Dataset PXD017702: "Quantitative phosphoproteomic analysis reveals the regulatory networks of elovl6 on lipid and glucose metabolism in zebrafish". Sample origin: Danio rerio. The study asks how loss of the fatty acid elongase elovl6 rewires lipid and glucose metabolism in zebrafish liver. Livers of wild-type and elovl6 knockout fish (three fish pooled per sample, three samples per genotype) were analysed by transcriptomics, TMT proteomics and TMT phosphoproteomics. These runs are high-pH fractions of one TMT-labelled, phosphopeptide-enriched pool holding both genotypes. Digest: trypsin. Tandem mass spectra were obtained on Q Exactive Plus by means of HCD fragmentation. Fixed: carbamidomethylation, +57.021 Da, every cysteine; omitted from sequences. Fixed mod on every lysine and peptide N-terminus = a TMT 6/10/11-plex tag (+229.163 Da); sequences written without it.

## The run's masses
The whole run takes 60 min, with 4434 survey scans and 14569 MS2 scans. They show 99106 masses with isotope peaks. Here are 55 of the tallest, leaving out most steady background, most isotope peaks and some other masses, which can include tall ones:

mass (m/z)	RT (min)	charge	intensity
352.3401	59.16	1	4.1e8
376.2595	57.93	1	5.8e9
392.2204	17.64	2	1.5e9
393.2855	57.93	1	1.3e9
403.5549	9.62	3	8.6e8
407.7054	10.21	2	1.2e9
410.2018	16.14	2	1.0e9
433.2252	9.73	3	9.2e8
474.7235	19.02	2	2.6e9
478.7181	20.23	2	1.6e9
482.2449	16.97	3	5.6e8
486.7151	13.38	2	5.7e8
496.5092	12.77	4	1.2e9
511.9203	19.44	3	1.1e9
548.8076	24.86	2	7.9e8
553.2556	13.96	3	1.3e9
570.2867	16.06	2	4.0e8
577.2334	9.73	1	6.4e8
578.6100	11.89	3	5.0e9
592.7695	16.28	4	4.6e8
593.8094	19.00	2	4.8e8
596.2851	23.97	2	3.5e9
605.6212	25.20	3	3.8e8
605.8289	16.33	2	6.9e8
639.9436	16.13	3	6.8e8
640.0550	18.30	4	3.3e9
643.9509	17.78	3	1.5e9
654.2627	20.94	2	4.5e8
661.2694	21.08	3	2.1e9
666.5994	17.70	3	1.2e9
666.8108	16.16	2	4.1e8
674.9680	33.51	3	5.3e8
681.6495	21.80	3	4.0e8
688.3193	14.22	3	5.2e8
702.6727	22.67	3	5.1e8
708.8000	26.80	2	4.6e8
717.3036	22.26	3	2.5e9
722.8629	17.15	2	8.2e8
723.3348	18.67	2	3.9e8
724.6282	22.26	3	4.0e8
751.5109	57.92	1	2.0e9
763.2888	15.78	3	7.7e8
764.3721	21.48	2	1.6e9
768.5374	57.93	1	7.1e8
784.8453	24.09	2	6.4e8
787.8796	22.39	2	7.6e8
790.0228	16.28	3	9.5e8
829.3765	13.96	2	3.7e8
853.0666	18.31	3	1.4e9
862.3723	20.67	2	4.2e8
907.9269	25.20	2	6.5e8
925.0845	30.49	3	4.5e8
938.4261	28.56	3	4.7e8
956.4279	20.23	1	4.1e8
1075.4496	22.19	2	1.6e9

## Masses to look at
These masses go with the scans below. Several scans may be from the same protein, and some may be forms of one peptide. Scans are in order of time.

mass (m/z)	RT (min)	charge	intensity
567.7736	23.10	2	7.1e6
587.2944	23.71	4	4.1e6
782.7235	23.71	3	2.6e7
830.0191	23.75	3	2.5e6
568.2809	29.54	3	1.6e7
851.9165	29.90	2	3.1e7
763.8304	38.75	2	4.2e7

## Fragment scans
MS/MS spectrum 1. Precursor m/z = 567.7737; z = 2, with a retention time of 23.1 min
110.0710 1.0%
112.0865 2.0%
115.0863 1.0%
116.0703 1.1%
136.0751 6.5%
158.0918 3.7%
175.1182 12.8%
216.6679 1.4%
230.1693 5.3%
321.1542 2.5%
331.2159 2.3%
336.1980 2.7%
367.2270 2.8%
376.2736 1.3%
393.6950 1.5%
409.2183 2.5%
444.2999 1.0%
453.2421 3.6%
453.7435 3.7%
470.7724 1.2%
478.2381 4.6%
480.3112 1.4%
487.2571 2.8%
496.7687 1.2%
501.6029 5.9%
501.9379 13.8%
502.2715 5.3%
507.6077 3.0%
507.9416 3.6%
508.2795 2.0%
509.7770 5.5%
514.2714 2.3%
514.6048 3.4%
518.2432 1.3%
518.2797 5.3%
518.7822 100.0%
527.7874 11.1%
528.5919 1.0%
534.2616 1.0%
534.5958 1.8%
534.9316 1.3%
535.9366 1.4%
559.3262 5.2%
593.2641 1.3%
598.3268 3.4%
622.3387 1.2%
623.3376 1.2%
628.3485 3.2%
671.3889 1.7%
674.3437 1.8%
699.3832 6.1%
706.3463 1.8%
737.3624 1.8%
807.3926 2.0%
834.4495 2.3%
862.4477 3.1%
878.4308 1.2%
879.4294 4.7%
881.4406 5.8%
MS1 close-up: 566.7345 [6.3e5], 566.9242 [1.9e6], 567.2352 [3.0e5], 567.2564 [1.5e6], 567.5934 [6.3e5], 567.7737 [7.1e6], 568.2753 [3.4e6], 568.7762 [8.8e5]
Interpreted peaks: nothing assigned
Ranking: none found

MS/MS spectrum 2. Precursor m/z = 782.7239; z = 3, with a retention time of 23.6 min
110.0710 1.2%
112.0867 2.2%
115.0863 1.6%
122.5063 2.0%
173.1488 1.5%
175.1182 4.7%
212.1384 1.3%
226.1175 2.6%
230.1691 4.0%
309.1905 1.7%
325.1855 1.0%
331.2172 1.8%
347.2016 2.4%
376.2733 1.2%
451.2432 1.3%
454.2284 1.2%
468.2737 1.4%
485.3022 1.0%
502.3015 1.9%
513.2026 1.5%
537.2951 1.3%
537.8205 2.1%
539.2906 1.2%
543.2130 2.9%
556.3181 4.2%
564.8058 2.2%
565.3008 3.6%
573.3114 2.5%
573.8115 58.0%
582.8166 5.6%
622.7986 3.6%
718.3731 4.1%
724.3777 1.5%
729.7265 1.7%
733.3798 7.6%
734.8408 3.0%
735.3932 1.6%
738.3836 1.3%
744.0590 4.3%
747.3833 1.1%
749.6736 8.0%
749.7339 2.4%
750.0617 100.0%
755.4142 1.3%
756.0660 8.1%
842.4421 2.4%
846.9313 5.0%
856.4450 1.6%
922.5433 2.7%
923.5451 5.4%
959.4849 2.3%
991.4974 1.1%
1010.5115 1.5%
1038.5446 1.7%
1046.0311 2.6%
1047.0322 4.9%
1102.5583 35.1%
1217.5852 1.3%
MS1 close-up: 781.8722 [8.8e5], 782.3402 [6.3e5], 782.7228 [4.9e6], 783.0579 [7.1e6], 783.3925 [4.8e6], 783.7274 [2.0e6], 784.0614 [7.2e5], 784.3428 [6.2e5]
Interpreted peaks: 175.12 y(1), 556.32 y(5), 755.41 y(7), 842.44 y(8), 1102.56 y(10), 1217.59 y(11), 856.45 y(15)^2+, 331.22 b(1), 468.27 b(2), 622.80 b(8)^2+, 539.29 y(5)-NH3, 738.38 y(7)-NH3, 537.30 b(3)-H3PO4, 347.20 b(4)-H3PO4^2+, 573.81 b(8)-H3PO4^2+, 747.38 b(11)-H3PO4^2+, 846.93 b(13)-H3PO4^2+, 959.48 b(15)-H3PO4^2+, 750.06 p-H3PO4^3+, 226.12 internal PQ, 325.19 internal PQV, 454.23 internal PQLD, 110.07 imm H, 112.09 imm R-NH3, 230.17 tag ion
Ranking: {"THS[+79.9663]RPQLDPYSAQPQVGR": 0.99}
Protein: Catenin delta-1 isoform X3 (ctnnd1, A0AC58JST6)

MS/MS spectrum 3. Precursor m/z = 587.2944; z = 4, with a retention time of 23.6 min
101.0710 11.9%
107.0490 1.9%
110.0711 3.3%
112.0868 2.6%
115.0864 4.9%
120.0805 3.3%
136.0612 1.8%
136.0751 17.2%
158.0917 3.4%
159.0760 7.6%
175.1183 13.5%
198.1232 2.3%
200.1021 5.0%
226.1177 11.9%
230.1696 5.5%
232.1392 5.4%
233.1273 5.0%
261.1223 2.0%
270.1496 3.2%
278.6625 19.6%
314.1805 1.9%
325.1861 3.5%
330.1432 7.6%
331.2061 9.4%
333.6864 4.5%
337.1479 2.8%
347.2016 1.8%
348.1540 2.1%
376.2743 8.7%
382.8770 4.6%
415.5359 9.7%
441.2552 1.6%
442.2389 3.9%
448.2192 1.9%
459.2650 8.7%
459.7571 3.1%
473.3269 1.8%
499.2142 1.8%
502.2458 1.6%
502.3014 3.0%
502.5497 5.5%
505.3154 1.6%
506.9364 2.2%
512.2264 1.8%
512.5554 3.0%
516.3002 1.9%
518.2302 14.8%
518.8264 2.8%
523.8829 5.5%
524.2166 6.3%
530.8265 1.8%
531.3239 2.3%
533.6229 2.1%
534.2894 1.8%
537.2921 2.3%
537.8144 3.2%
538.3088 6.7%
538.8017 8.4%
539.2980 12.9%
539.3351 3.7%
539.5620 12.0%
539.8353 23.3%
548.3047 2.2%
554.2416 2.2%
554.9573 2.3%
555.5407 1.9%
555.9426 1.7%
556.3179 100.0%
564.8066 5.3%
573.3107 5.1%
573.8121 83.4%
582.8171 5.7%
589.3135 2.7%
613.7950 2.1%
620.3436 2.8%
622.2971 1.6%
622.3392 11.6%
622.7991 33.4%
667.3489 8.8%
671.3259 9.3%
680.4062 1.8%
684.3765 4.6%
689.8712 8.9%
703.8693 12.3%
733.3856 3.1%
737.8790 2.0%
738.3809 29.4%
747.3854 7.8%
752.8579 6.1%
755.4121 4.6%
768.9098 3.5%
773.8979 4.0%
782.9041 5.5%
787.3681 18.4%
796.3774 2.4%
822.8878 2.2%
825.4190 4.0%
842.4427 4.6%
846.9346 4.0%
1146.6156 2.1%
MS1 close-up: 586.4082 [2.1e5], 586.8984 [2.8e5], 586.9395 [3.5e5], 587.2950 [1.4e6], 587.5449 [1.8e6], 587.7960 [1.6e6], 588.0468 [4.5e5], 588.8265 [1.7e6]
The same neutral mass as scan 2, at another charge and at about the same time. A modification may sit on another residue here, which would move the fragments between the two sites. The peaks in common include that scan's b(8)^2+, y(1), y(5), y(7) and y(8).
Interpreted peaks: 175.12 y(1), 232.14 y(2), 331.21 y(3), 459.27 y(4), 556.32 y(5), 278.66 y(5)^2+, 684.38 y(6), 755.41 y(7), 842.44 y(8), 622.80 b(8)^2+, 415.54 b(8)^3+, 671.33 b(9)^2+, 752.86 b(10)^2+, 502.25 b(10)^3+, 796.38 b(11)^2+, 158.09 y(1)-NH3, 314.18 y(3)-NH3, 441.26 y(4)-H2O, 442.24 y(4)-NH3, 270.15 y(5)-NH3^2+, 667.35 y(6)-NH3, 738.38 y(7)-NH3, 825.42 y(8)-NH3, 537.29 b(3)-H3PO4, 347.20 b(4)-H3PO4^2+, 459.76 b(6)-H3PO4^2+, 516.30 b(7)-H3PO4^2+, 1146.62 b(8)-H3PO4, 573.81 b(8)-H3PO4^2+, 613.80 b(8)-H2O^2+, 622.34 b(9)-H3PO4^2+, 703.87 b(10)-H3PO4^2+, 747.39 b(11)-H3PO4^2+, 787.37 b(11)-H2O^2+, 782.90 b(12)-H3PO4^2+, 822.89 b(12)-H2O^2+, 846.93 b(13)-H3PO4^2+, 159.08 internal SA, 198.12 internal PQ-CO, 200.10 internal AQ, 226.12 internal PQ, 233.13 internal PY-CO, 261.12 internal PY, 325.19 internal PQV, 330.14 internal PYS-H2O, 348.15 internal PYS, 101.07 imm Q, 110.07 imm H, 112.09 imm R-NH3, 136.08 imm Y, 230.17 tag ion
Ranking: {"T[+79.9663]HSRPQLDPYSAQPQVGR": 0.70, "THS[+79.9663]RPQLDPYSAQPQVGR": 0.30}
Too few site-determining ions to place the modification firmly.
Protein: Catenin delta-1 isoform X3 (ctnnd1, A0AC58JST6)

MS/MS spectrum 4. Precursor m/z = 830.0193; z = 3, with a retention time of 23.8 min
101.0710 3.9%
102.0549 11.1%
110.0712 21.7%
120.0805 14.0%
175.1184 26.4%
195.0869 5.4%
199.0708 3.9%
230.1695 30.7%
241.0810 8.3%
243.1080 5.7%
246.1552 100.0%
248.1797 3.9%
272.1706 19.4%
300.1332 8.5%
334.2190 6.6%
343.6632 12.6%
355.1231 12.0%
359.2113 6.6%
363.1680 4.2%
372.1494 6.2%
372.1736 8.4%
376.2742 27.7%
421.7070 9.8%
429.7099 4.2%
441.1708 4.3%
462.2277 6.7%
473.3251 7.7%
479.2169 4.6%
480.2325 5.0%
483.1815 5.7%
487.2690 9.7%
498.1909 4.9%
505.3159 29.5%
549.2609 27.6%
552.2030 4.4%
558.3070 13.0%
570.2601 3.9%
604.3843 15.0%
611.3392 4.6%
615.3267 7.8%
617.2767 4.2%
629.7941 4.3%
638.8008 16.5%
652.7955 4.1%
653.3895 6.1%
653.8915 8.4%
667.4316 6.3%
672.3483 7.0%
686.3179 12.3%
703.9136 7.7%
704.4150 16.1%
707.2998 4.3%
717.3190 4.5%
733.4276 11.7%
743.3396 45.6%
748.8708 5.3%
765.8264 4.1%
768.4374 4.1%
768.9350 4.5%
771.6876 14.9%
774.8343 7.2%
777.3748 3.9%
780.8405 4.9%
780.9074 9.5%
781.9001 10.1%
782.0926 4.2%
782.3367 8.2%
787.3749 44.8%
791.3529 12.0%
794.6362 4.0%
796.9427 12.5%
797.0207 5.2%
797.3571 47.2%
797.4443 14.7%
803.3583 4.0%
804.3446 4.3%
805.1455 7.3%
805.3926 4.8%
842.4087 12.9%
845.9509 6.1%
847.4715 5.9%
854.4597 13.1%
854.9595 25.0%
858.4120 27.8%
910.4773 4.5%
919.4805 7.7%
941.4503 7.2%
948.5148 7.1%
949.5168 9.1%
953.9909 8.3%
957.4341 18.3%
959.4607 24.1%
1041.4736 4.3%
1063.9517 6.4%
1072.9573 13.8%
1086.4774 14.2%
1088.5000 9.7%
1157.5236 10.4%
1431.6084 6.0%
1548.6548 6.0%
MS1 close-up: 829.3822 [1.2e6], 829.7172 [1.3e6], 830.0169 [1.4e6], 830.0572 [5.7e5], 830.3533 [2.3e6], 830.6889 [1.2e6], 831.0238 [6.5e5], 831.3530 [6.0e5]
Interpreted peaks: 175.12 y(1), 246.16 y(2), 462.23 y(4), 549.26 y(5), 686.32 y(6), 343.66 y(6)^2+, 743.34 y(7), 372.17 y(7)^2+, 842.41 y(8), 421.71 y(8)^2+, 957.43 y(9), 479.22 y(9)^2+, 1086.48 y(10), 617.28 y(11)^2+, 359.21 b(1), 487.27 b(2), 558.31 b(3), 615.33 b(4), 672.35 b(5), 787.37 b(6), 858.41 b(7), 959.46 b(8), 1088.50 b(9), 363.17 y(7)-H2O^2+, 1431.61 y(13)-H3PO4, 941.45 b(8)-H2O, 1157.52 b(10)-H3PO4, 1548.65 b(13)-H3PO4, 1072.96 b(19)-H3PO4^2+, 797.36 p-H3PO4^3+, 195.09 internal GH, 441.17 internal HSTD, 101.07 imm Q, 102.05 imm E, 110.07 imm H, 120.08 imm F, 230.17 tag ion
Ranking: {"EQAGGDATES[+79.9663]FEDVGHSTDAR": 0.99}
Protein: Cytochrome b5 (cyb5a, Q7T341)

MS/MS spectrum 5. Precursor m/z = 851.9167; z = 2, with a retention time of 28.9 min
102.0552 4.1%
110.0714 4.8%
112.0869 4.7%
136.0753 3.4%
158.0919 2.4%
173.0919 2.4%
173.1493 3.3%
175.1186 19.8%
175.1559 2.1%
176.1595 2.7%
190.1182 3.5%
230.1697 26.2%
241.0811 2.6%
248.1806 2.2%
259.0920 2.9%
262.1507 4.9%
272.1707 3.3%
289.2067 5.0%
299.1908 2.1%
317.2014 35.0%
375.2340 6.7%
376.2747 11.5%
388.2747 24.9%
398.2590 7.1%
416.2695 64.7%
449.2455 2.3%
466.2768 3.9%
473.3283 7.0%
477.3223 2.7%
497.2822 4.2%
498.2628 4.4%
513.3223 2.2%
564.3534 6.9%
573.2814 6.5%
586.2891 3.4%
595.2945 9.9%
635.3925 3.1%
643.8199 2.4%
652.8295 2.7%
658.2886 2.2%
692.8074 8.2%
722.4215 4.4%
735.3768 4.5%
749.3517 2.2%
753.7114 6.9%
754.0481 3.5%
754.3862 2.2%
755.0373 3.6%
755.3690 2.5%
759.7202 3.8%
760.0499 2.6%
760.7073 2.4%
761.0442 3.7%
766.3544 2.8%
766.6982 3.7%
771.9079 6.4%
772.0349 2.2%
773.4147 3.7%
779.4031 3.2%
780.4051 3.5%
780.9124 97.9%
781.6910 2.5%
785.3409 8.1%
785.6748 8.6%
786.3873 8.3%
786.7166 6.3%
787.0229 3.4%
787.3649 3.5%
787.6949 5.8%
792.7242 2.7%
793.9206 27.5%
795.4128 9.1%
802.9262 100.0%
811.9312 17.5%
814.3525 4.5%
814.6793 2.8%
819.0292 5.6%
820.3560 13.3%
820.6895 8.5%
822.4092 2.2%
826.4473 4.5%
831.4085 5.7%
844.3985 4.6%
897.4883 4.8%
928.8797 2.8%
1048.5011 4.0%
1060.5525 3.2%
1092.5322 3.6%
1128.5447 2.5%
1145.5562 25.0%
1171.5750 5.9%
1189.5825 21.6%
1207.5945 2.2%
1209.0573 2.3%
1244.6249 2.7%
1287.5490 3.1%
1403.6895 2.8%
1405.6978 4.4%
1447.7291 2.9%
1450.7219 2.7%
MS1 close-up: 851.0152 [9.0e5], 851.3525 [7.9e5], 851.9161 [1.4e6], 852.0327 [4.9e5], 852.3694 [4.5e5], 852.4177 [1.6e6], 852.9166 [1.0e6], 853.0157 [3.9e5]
Interpreted peaks: 175.12 y(1), 262.15 y(2), 375.23 y(3), 1287.55 y(11), 317.20 b(1), 416.27 b(2), 513.32 b(3), 826.45 b(6), 897.49 b(7), 1060.55 b(8), 158.09 y(1)-NH3, 779.40 y(7)-H3PO4, 1092.53 y(10)-H3PO4, 1189.58 y(11)-H3PO4, 595.29 y(11)-H3PO4^2+, 398.26 b(2)-H2O, 289.21 a(1), 388.27 a(2), 802.93 p-H3PO4^2+, 102.06 imm E, 112.09 imm R-NH3, 136.08 imm Y, 230.17 tag ion
Ranking: {"SVPPSEAYTS[+79.9663]LSR": 0.70, "SVPPSEAYT[+79.9663]SLSR": 0.25}
Too few site-determining ions to place the modification firmly.
Protein: Catenin delta-1 isoform X3 (ctnnd1, A0AC58JST6)

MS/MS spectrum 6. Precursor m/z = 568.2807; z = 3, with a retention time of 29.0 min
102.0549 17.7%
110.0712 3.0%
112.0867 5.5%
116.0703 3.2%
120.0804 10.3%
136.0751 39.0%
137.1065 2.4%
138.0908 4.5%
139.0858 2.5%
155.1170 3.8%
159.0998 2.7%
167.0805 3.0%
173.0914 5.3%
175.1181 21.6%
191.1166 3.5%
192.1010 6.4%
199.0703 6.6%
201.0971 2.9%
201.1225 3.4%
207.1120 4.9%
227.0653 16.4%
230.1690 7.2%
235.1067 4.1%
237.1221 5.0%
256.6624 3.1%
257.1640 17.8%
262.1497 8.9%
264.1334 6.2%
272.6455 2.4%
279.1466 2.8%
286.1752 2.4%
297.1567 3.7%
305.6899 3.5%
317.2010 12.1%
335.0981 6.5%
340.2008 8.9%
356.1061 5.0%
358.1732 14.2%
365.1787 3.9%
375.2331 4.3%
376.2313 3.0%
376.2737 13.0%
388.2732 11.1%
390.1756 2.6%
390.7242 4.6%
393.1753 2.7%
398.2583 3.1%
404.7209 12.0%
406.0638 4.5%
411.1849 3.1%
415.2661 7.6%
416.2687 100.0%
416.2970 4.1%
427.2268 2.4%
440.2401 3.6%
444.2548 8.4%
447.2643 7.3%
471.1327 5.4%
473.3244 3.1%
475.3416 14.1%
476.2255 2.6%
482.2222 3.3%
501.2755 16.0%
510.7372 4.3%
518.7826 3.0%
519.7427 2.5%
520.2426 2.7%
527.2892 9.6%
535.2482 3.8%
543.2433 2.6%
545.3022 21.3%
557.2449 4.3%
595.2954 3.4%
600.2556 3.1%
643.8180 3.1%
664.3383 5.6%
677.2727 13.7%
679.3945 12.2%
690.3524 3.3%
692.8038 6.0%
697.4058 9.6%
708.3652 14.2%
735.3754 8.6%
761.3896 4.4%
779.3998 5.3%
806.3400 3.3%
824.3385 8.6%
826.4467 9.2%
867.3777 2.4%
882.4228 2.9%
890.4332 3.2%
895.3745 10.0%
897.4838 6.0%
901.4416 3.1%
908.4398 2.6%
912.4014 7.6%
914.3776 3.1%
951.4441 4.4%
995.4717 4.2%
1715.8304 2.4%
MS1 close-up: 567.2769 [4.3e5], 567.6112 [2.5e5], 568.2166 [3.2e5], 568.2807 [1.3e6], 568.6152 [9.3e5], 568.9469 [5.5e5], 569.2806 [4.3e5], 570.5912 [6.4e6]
Interpreted peaks: 175.12 y(1), 262.15 y(2), 375.23 y(3), 806.34 y(6), 317.20 b(1), 416.27 b(2), 697.41 b(5), 826.45 b(6), 897.48 b(7), 444.25 y(4)-H3PO4, 545.30 y(5)-H3PO4, 708.37 y(6)-H3PO4, 779.40 y(7)-H3PO4, 908.44 y(8)-H3PO4, 995.47 y(9)-H3PO4, 595.30 y(11)-H3PO4^2+, 398.26 b(2)-H2O, 679.39 b(5)-H2O, 388.27 a(2), 201.12 internal LS, 207.11 internal AY-CO, 235.11 internal AY, 411.18 internal PPSE, 482.22 internal PPSEA, 102.05 imm E, 112.09 imm R-NH3, 136.08 imm Y, 230.17 tag ion
Ranking: {"SVPPSEAYTS[+79.9663]LSR": 0.95}
Protein: Catenin delta-1 isoform X3 (ctnnd1, A0AC58JST6)

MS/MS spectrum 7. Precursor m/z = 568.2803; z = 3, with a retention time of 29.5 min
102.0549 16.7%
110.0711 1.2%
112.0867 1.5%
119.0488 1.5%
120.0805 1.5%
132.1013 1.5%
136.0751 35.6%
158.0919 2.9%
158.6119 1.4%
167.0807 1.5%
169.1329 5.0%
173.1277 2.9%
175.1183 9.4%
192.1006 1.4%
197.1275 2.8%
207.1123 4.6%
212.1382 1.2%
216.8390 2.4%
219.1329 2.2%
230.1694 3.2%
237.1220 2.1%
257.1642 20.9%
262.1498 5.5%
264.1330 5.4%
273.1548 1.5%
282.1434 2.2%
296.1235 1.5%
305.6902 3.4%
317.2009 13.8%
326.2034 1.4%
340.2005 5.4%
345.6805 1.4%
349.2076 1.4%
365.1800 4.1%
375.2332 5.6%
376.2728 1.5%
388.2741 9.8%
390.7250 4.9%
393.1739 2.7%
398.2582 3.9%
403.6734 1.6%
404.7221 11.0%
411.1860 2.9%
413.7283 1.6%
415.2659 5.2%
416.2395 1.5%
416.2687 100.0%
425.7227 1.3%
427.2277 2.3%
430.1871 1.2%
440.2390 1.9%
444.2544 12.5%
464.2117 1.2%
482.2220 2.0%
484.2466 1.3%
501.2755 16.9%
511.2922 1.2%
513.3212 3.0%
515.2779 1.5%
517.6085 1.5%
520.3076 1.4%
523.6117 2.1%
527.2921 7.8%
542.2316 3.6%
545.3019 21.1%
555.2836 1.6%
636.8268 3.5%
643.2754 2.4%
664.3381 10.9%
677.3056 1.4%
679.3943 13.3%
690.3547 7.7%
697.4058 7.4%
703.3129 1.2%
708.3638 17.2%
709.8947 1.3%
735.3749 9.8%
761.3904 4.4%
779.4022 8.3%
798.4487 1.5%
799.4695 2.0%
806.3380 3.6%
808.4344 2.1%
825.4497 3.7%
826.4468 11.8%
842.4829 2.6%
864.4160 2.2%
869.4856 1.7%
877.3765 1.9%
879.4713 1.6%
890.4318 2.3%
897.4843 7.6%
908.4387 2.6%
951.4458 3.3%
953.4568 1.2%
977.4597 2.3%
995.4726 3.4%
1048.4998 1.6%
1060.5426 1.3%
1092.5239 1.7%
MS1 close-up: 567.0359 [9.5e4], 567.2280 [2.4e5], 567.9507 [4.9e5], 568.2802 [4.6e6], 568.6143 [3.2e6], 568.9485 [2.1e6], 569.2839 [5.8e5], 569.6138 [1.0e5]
The same precursor as scan 6. Shared peaks include that scan's b(2), b(5), b(6), b(7), y(1), y(2), y(3) and y(6).
Interpreted peaks: 175.12 y(1), 262.15 y(2), 375.23 y(3), 542.23 y(4), 643.28 y(5), 806.34 y(6), 403.67 y(6)^2+, 877.38 y(7), 317.20 b(1), 416.27 b(2), 513.32 b(3), 697.41 b(5), 826.45 b(6), 897.48 b(7), 1060.54 b(8), 158.09 y(1)-NH3, 444.25 y(4)-H3PO4, 545.30 y(5)-H3PO4, 273.15 y(5)-H3PO4^2+, 708.36 y(6)-H3PO4, 779.40 y(7)-H3PO4, 430.19 y(7)-H2O^2+, 908.44 y(8)-H3PO4, 995.47 y(9)-H3PO4, 1092.52 y(10)-H3PO4, 398.26 b(2)-H2O, 679.39 b(5)-H2O, 808.43 b(6)-H2O, 879.47 b(7)-H2O, 388.27 a(2), 798.45 a(6), 869.49 a(7), 169.13 internal VP-CO, 197.13 internal VP, 264.13 internal PPS-H2O, 282.14 internal PPS, 411.19 internal PPSE, 482.22 internal PPSEA, 102.05 imm E, 112.09 imm R-NH3, 136.08 imm Y, 230.17 tag ion
Ranking: {"SVPPSEAYTS[+79.9663]LSR": 0.99}
Protein: Catenin delta-1 isoform X3 (ctnnd1, A0AC58JST6)

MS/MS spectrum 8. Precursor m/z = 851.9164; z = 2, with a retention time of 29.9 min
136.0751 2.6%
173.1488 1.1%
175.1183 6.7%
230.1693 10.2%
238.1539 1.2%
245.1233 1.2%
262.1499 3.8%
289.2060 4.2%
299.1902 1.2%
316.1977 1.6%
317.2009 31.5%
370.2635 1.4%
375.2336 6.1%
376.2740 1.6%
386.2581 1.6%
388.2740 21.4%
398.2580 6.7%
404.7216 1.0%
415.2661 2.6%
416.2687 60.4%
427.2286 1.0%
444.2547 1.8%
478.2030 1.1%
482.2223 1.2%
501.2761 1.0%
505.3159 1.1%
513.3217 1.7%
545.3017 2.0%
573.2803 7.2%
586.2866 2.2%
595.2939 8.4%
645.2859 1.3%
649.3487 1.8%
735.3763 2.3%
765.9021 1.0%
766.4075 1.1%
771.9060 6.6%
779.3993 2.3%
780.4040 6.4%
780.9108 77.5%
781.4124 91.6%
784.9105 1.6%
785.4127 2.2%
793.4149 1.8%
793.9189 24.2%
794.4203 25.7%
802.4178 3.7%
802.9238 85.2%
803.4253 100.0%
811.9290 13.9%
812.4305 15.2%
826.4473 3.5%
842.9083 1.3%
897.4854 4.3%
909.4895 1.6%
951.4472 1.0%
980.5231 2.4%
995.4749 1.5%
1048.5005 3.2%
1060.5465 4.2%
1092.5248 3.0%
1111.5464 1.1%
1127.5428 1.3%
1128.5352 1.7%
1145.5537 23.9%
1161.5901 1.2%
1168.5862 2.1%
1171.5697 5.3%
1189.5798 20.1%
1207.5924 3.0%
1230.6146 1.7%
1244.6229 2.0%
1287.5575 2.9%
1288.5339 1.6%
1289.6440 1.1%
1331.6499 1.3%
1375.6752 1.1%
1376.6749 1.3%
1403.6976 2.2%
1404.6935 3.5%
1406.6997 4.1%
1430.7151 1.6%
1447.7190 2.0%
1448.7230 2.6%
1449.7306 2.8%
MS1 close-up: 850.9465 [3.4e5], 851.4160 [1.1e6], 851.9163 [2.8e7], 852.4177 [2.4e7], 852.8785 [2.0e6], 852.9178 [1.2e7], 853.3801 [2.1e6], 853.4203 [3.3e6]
Same neutral mass as scan 7, at another charge and at about the same time. Recurring here: that scan's b(2), b(3), b(6), b(7), b(8), y(1), y(2) and y(3).
Interpreted peaks: 175.12 y(1), 262.15 y(2), 375.23 y(3), 1287.56 y(11), 317.20 b(1), 416.27 b(2), 513.32 b(3), 826.45 b(6), 897.49 b(7), 1060.55 b(8), 1161.59 b(9), 245.12 y(2)-NH3, 444.25 y(4)-H3PO4, 545.30 y(5)-H3PO4, 779.40 y(7)-H3PO4, 995.47 y(9)-H3PO4, 1092.52 y(10)-H3PO4, 1189.58 y(11)-H3PO4, 595.29 y(11)-H3PO4^2+, 398.26 b(2)-H2O, 1230.61 b(10)-H3PO4, 289.21 a(1), 388.27 a(2), 802.92 p-H3PO4^2+, 842.91 p-H2O^2+, 482.22 internal PPSEA, 645.29 internal PPSEAY, 136.08 imm Y, 230.17 tag ion, 803.43 p-H3PO4^2+ isotope
Ranking: {"SVPPSEAYTS[+79.9663]LSR": 0.98}
Protein: Catenin delta-1 isoform X3 (ctnnd1, A0AC58JST6)

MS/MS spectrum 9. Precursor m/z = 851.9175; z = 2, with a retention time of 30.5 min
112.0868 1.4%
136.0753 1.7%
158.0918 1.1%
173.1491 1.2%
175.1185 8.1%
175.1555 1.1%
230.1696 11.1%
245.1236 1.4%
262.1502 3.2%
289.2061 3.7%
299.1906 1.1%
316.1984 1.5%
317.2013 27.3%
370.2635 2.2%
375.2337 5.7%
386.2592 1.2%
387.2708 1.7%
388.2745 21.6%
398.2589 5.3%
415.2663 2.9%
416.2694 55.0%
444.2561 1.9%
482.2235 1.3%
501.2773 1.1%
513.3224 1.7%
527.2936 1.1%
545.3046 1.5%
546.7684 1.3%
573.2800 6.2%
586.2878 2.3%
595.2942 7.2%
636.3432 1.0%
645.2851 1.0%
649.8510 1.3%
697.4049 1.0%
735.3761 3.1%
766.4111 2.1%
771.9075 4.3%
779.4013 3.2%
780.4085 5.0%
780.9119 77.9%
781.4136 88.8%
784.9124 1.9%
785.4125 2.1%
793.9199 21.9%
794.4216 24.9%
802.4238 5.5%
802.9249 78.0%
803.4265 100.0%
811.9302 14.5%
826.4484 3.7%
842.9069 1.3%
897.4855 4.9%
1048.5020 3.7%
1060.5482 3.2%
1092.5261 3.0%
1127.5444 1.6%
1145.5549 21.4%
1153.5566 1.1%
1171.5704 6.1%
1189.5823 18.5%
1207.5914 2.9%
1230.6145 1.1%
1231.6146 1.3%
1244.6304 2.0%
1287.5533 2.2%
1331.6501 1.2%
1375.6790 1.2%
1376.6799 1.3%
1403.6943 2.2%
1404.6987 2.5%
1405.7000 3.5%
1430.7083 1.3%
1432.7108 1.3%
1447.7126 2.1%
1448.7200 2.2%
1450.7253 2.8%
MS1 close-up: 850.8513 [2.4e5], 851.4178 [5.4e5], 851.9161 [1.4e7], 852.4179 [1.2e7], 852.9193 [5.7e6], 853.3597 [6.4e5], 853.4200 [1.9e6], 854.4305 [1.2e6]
Same neutral mass as scan 6, in a different charge state. The peaks in common include that scan's b(1), b(2), b(5), b(6), b(7), y(1), y(2) and y(3).
Interpreted peaks: 175.12 y(1), 262.15 y(2), 375.23 y(3), 1287.55 y(11), 317.20 b(1), 416.27 b(2), 513.32 b(3), 697.40 b(5), 826.45 b(6), 897.49 b(7), 1060.55 b(8), 158.09 y(1)-NH3, 245.12 y(2)-NH3, 444.26 y(4)-H3PO4, 545.30 y(5)-H3PO4, 779.40 y(7)-H3PO4, 1092.53 y(10)-H3PO4, 546.77 y(10)-H3PO4^2+, 1189.58 y(11)-H3PO4, 595.29 y(11)-H3PO4^2+, 398.26 b(2)-H2O, 1230.61 b(10)-H3PO4, 289.21 a(1), 388.27 a(2), 802.92 p-H3PO4^2+, 842.91 p-H2O^2+, 482.22 internal PPSEA, 645.29 internal PPSEAY, 112.09 imm R-NH3, 136.08 imm Y, 230.17 tag ion, 803.43 p-H3PO4^2+ isotope, 1231.61 b(10)-H3PO4 isotope
Ranking: {"SVPPSEAYTS[+79.9663]LSR": 0.90, "SVPPSEAYT[+79.9663]SLSR": 0.10}
Too few site-determining ions to place the modification firmly.
Protein: Catenin delta-1 isoform X3 (ctnnd1, A0AC58JST6)

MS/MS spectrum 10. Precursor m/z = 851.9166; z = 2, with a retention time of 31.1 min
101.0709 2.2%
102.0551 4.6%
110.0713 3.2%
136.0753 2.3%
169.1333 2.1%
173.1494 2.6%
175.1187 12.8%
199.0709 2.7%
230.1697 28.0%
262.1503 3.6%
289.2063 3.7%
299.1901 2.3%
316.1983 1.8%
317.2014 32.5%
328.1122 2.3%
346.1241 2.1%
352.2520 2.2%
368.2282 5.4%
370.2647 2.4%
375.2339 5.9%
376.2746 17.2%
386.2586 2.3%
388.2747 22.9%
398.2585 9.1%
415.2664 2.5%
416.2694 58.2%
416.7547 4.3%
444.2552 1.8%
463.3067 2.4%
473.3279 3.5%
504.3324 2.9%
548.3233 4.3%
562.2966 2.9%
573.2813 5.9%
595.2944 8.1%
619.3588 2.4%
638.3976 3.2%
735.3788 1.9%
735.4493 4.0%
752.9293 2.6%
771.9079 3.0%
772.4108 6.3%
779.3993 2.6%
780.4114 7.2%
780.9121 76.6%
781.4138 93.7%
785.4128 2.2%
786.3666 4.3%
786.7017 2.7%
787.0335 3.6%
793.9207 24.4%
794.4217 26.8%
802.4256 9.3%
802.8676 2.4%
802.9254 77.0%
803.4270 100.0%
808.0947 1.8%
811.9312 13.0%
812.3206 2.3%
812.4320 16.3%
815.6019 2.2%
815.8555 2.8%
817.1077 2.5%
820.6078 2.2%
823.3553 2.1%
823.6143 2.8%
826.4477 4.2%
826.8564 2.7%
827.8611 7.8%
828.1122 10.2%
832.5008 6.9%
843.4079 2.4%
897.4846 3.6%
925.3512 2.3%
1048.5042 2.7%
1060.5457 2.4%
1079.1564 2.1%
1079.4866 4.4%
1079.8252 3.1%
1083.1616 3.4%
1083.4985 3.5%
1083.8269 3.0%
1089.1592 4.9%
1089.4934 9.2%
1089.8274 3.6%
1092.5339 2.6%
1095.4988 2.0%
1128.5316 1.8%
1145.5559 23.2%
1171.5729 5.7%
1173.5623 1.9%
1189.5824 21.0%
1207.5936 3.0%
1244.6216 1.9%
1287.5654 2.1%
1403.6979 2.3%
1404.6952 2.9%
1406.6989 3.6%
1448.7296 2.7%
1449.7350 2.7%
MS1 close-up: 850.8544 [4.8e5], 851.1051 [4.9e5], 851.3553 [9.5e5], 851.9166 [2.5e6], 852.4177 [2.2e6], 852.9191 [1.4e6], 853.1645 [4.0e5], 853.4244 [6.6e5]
Same precursor as scan 8. Recurring here: that scan's b(2), b(6), b(7), b(8), y(1), y(2), y(3) and y(11).
Interpreted peaks: 175.12 y(1), 262.15 y(2), 375.23 y(3), 1287.57 y(11), 317.20 b(1), 416.27 b(2), 826.45 b(6), 897.48 b(7), 1060.55 b(8), 444.26 y(4)-H3PO4, 779.40 y(7)-H3PO4, 1092.53 y(10)-H3PO4, 1189.58 y(11)-H3PO4, 595.29 y(11)-H3PO4^2+, 398.26 b(2)-H2O, 289.21 a(1), 388.27 a(2), 802.93 p-H3PO4^2+, 843.41 p-NH3^2+, 102.06 imm E, 136.08 imm Y, 230.17 tag ion, 803.43 p-H3PO4^2+ isotope
Ranking: {"SVPPSEAYTS[+79.9663]LSR": 0.90, "SVPPSEAYT[+79.9663]SLSR": 0.10}
Too few site-determining ions to place the modification firmly.
Protein: Catenin delta-1 isoform X3 (ctnnd1, A0AC58JST6)

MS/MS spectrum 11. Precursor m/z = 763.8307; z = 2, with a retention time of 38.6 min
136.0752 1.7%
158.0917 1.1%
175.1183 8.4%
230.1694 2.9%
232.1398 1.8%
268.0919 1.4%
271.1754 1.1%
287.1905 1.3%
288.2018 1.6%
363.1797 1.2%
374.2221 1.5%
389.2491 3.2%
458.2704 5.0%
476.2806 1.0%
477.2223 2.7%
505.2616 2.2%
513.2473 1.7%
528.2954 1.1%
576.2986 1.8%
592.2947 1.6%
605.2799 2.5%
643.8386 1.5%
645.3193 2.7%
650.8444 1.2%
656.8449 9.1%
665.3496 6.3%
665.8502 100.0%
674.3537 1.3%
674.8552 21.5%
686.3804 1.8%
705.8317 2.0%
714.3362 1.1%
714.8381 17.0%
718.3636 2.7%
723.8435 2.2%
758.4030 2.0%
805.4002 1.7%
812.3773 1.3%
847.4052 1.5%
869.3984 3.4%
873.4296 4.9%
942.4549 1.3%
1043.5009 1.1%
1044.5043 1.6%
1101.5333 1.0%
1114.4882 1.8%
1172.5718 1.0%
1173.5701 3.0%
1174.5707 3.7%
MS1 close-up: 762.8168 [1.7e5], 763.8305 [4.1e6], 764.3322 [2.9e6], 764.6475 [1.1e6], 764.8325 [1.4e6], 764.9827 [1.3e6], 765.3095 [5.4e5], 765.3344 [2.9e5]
Interpreted peaks: 175.12 y(1), 288.20 y(2), 389.25 y(3), 287.19 b(1), 374.22 b(2), 505.26 b(3), 576.30 b(4), 158.09 y(1)-NH3, 271.18 y(2)-NH3, 458.27 y(4)-H3PO4, 686.38 y(6)-H3PO4, 645.32 b(5)-H3PO4, 758.40 b(6)-H3PO4, 873.43 b(7)-H3PO4, 714.84 p-H3PO4^2+, 230.17 tag ion
Ranking: {"GSMAS[+79.9663]LDS[+79.9663]TLR": 0.95}
Protein: Catenin delta-1 isoform X3 (ctnnd1, A0AC58JST6)

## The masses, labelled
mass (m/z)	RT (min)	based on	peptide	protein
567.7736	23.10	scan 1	no label	-
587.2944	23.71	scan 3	T[+79.9663]HSRPQLDPYSAQPQVGR (site uncertain)	ctnnd1
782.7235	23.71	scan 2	THS[+79.9663]RPQLDPYSAQPQVGR	ctnnd1
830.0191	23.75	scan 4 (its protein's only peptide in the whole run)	EQAGGDATES[+79.9663]FEDVGHSTDAR	cyb5a (rests on one peptide)
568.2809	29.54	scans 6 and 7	SVPPSEAYTS[+79.9663]LSR	ctnnd1
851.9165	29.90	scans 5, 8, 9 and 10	SVPPSEAYTS[+79.9663]LSR	ctnnd1
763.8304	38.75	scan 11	GSMAS[+79.9663]LDS[+79.9663]TLR	ctnnd1

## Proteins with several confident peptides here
- Scans 2, 3, 5, 6, 7, 8, 9, 10 and 11: 3 peptides of Catenin delta-1 isoform X3 (ctnnd1, A0AC58JST6). These scans cover residues 189-201, 224-241 and 333-343 of its 931 residues.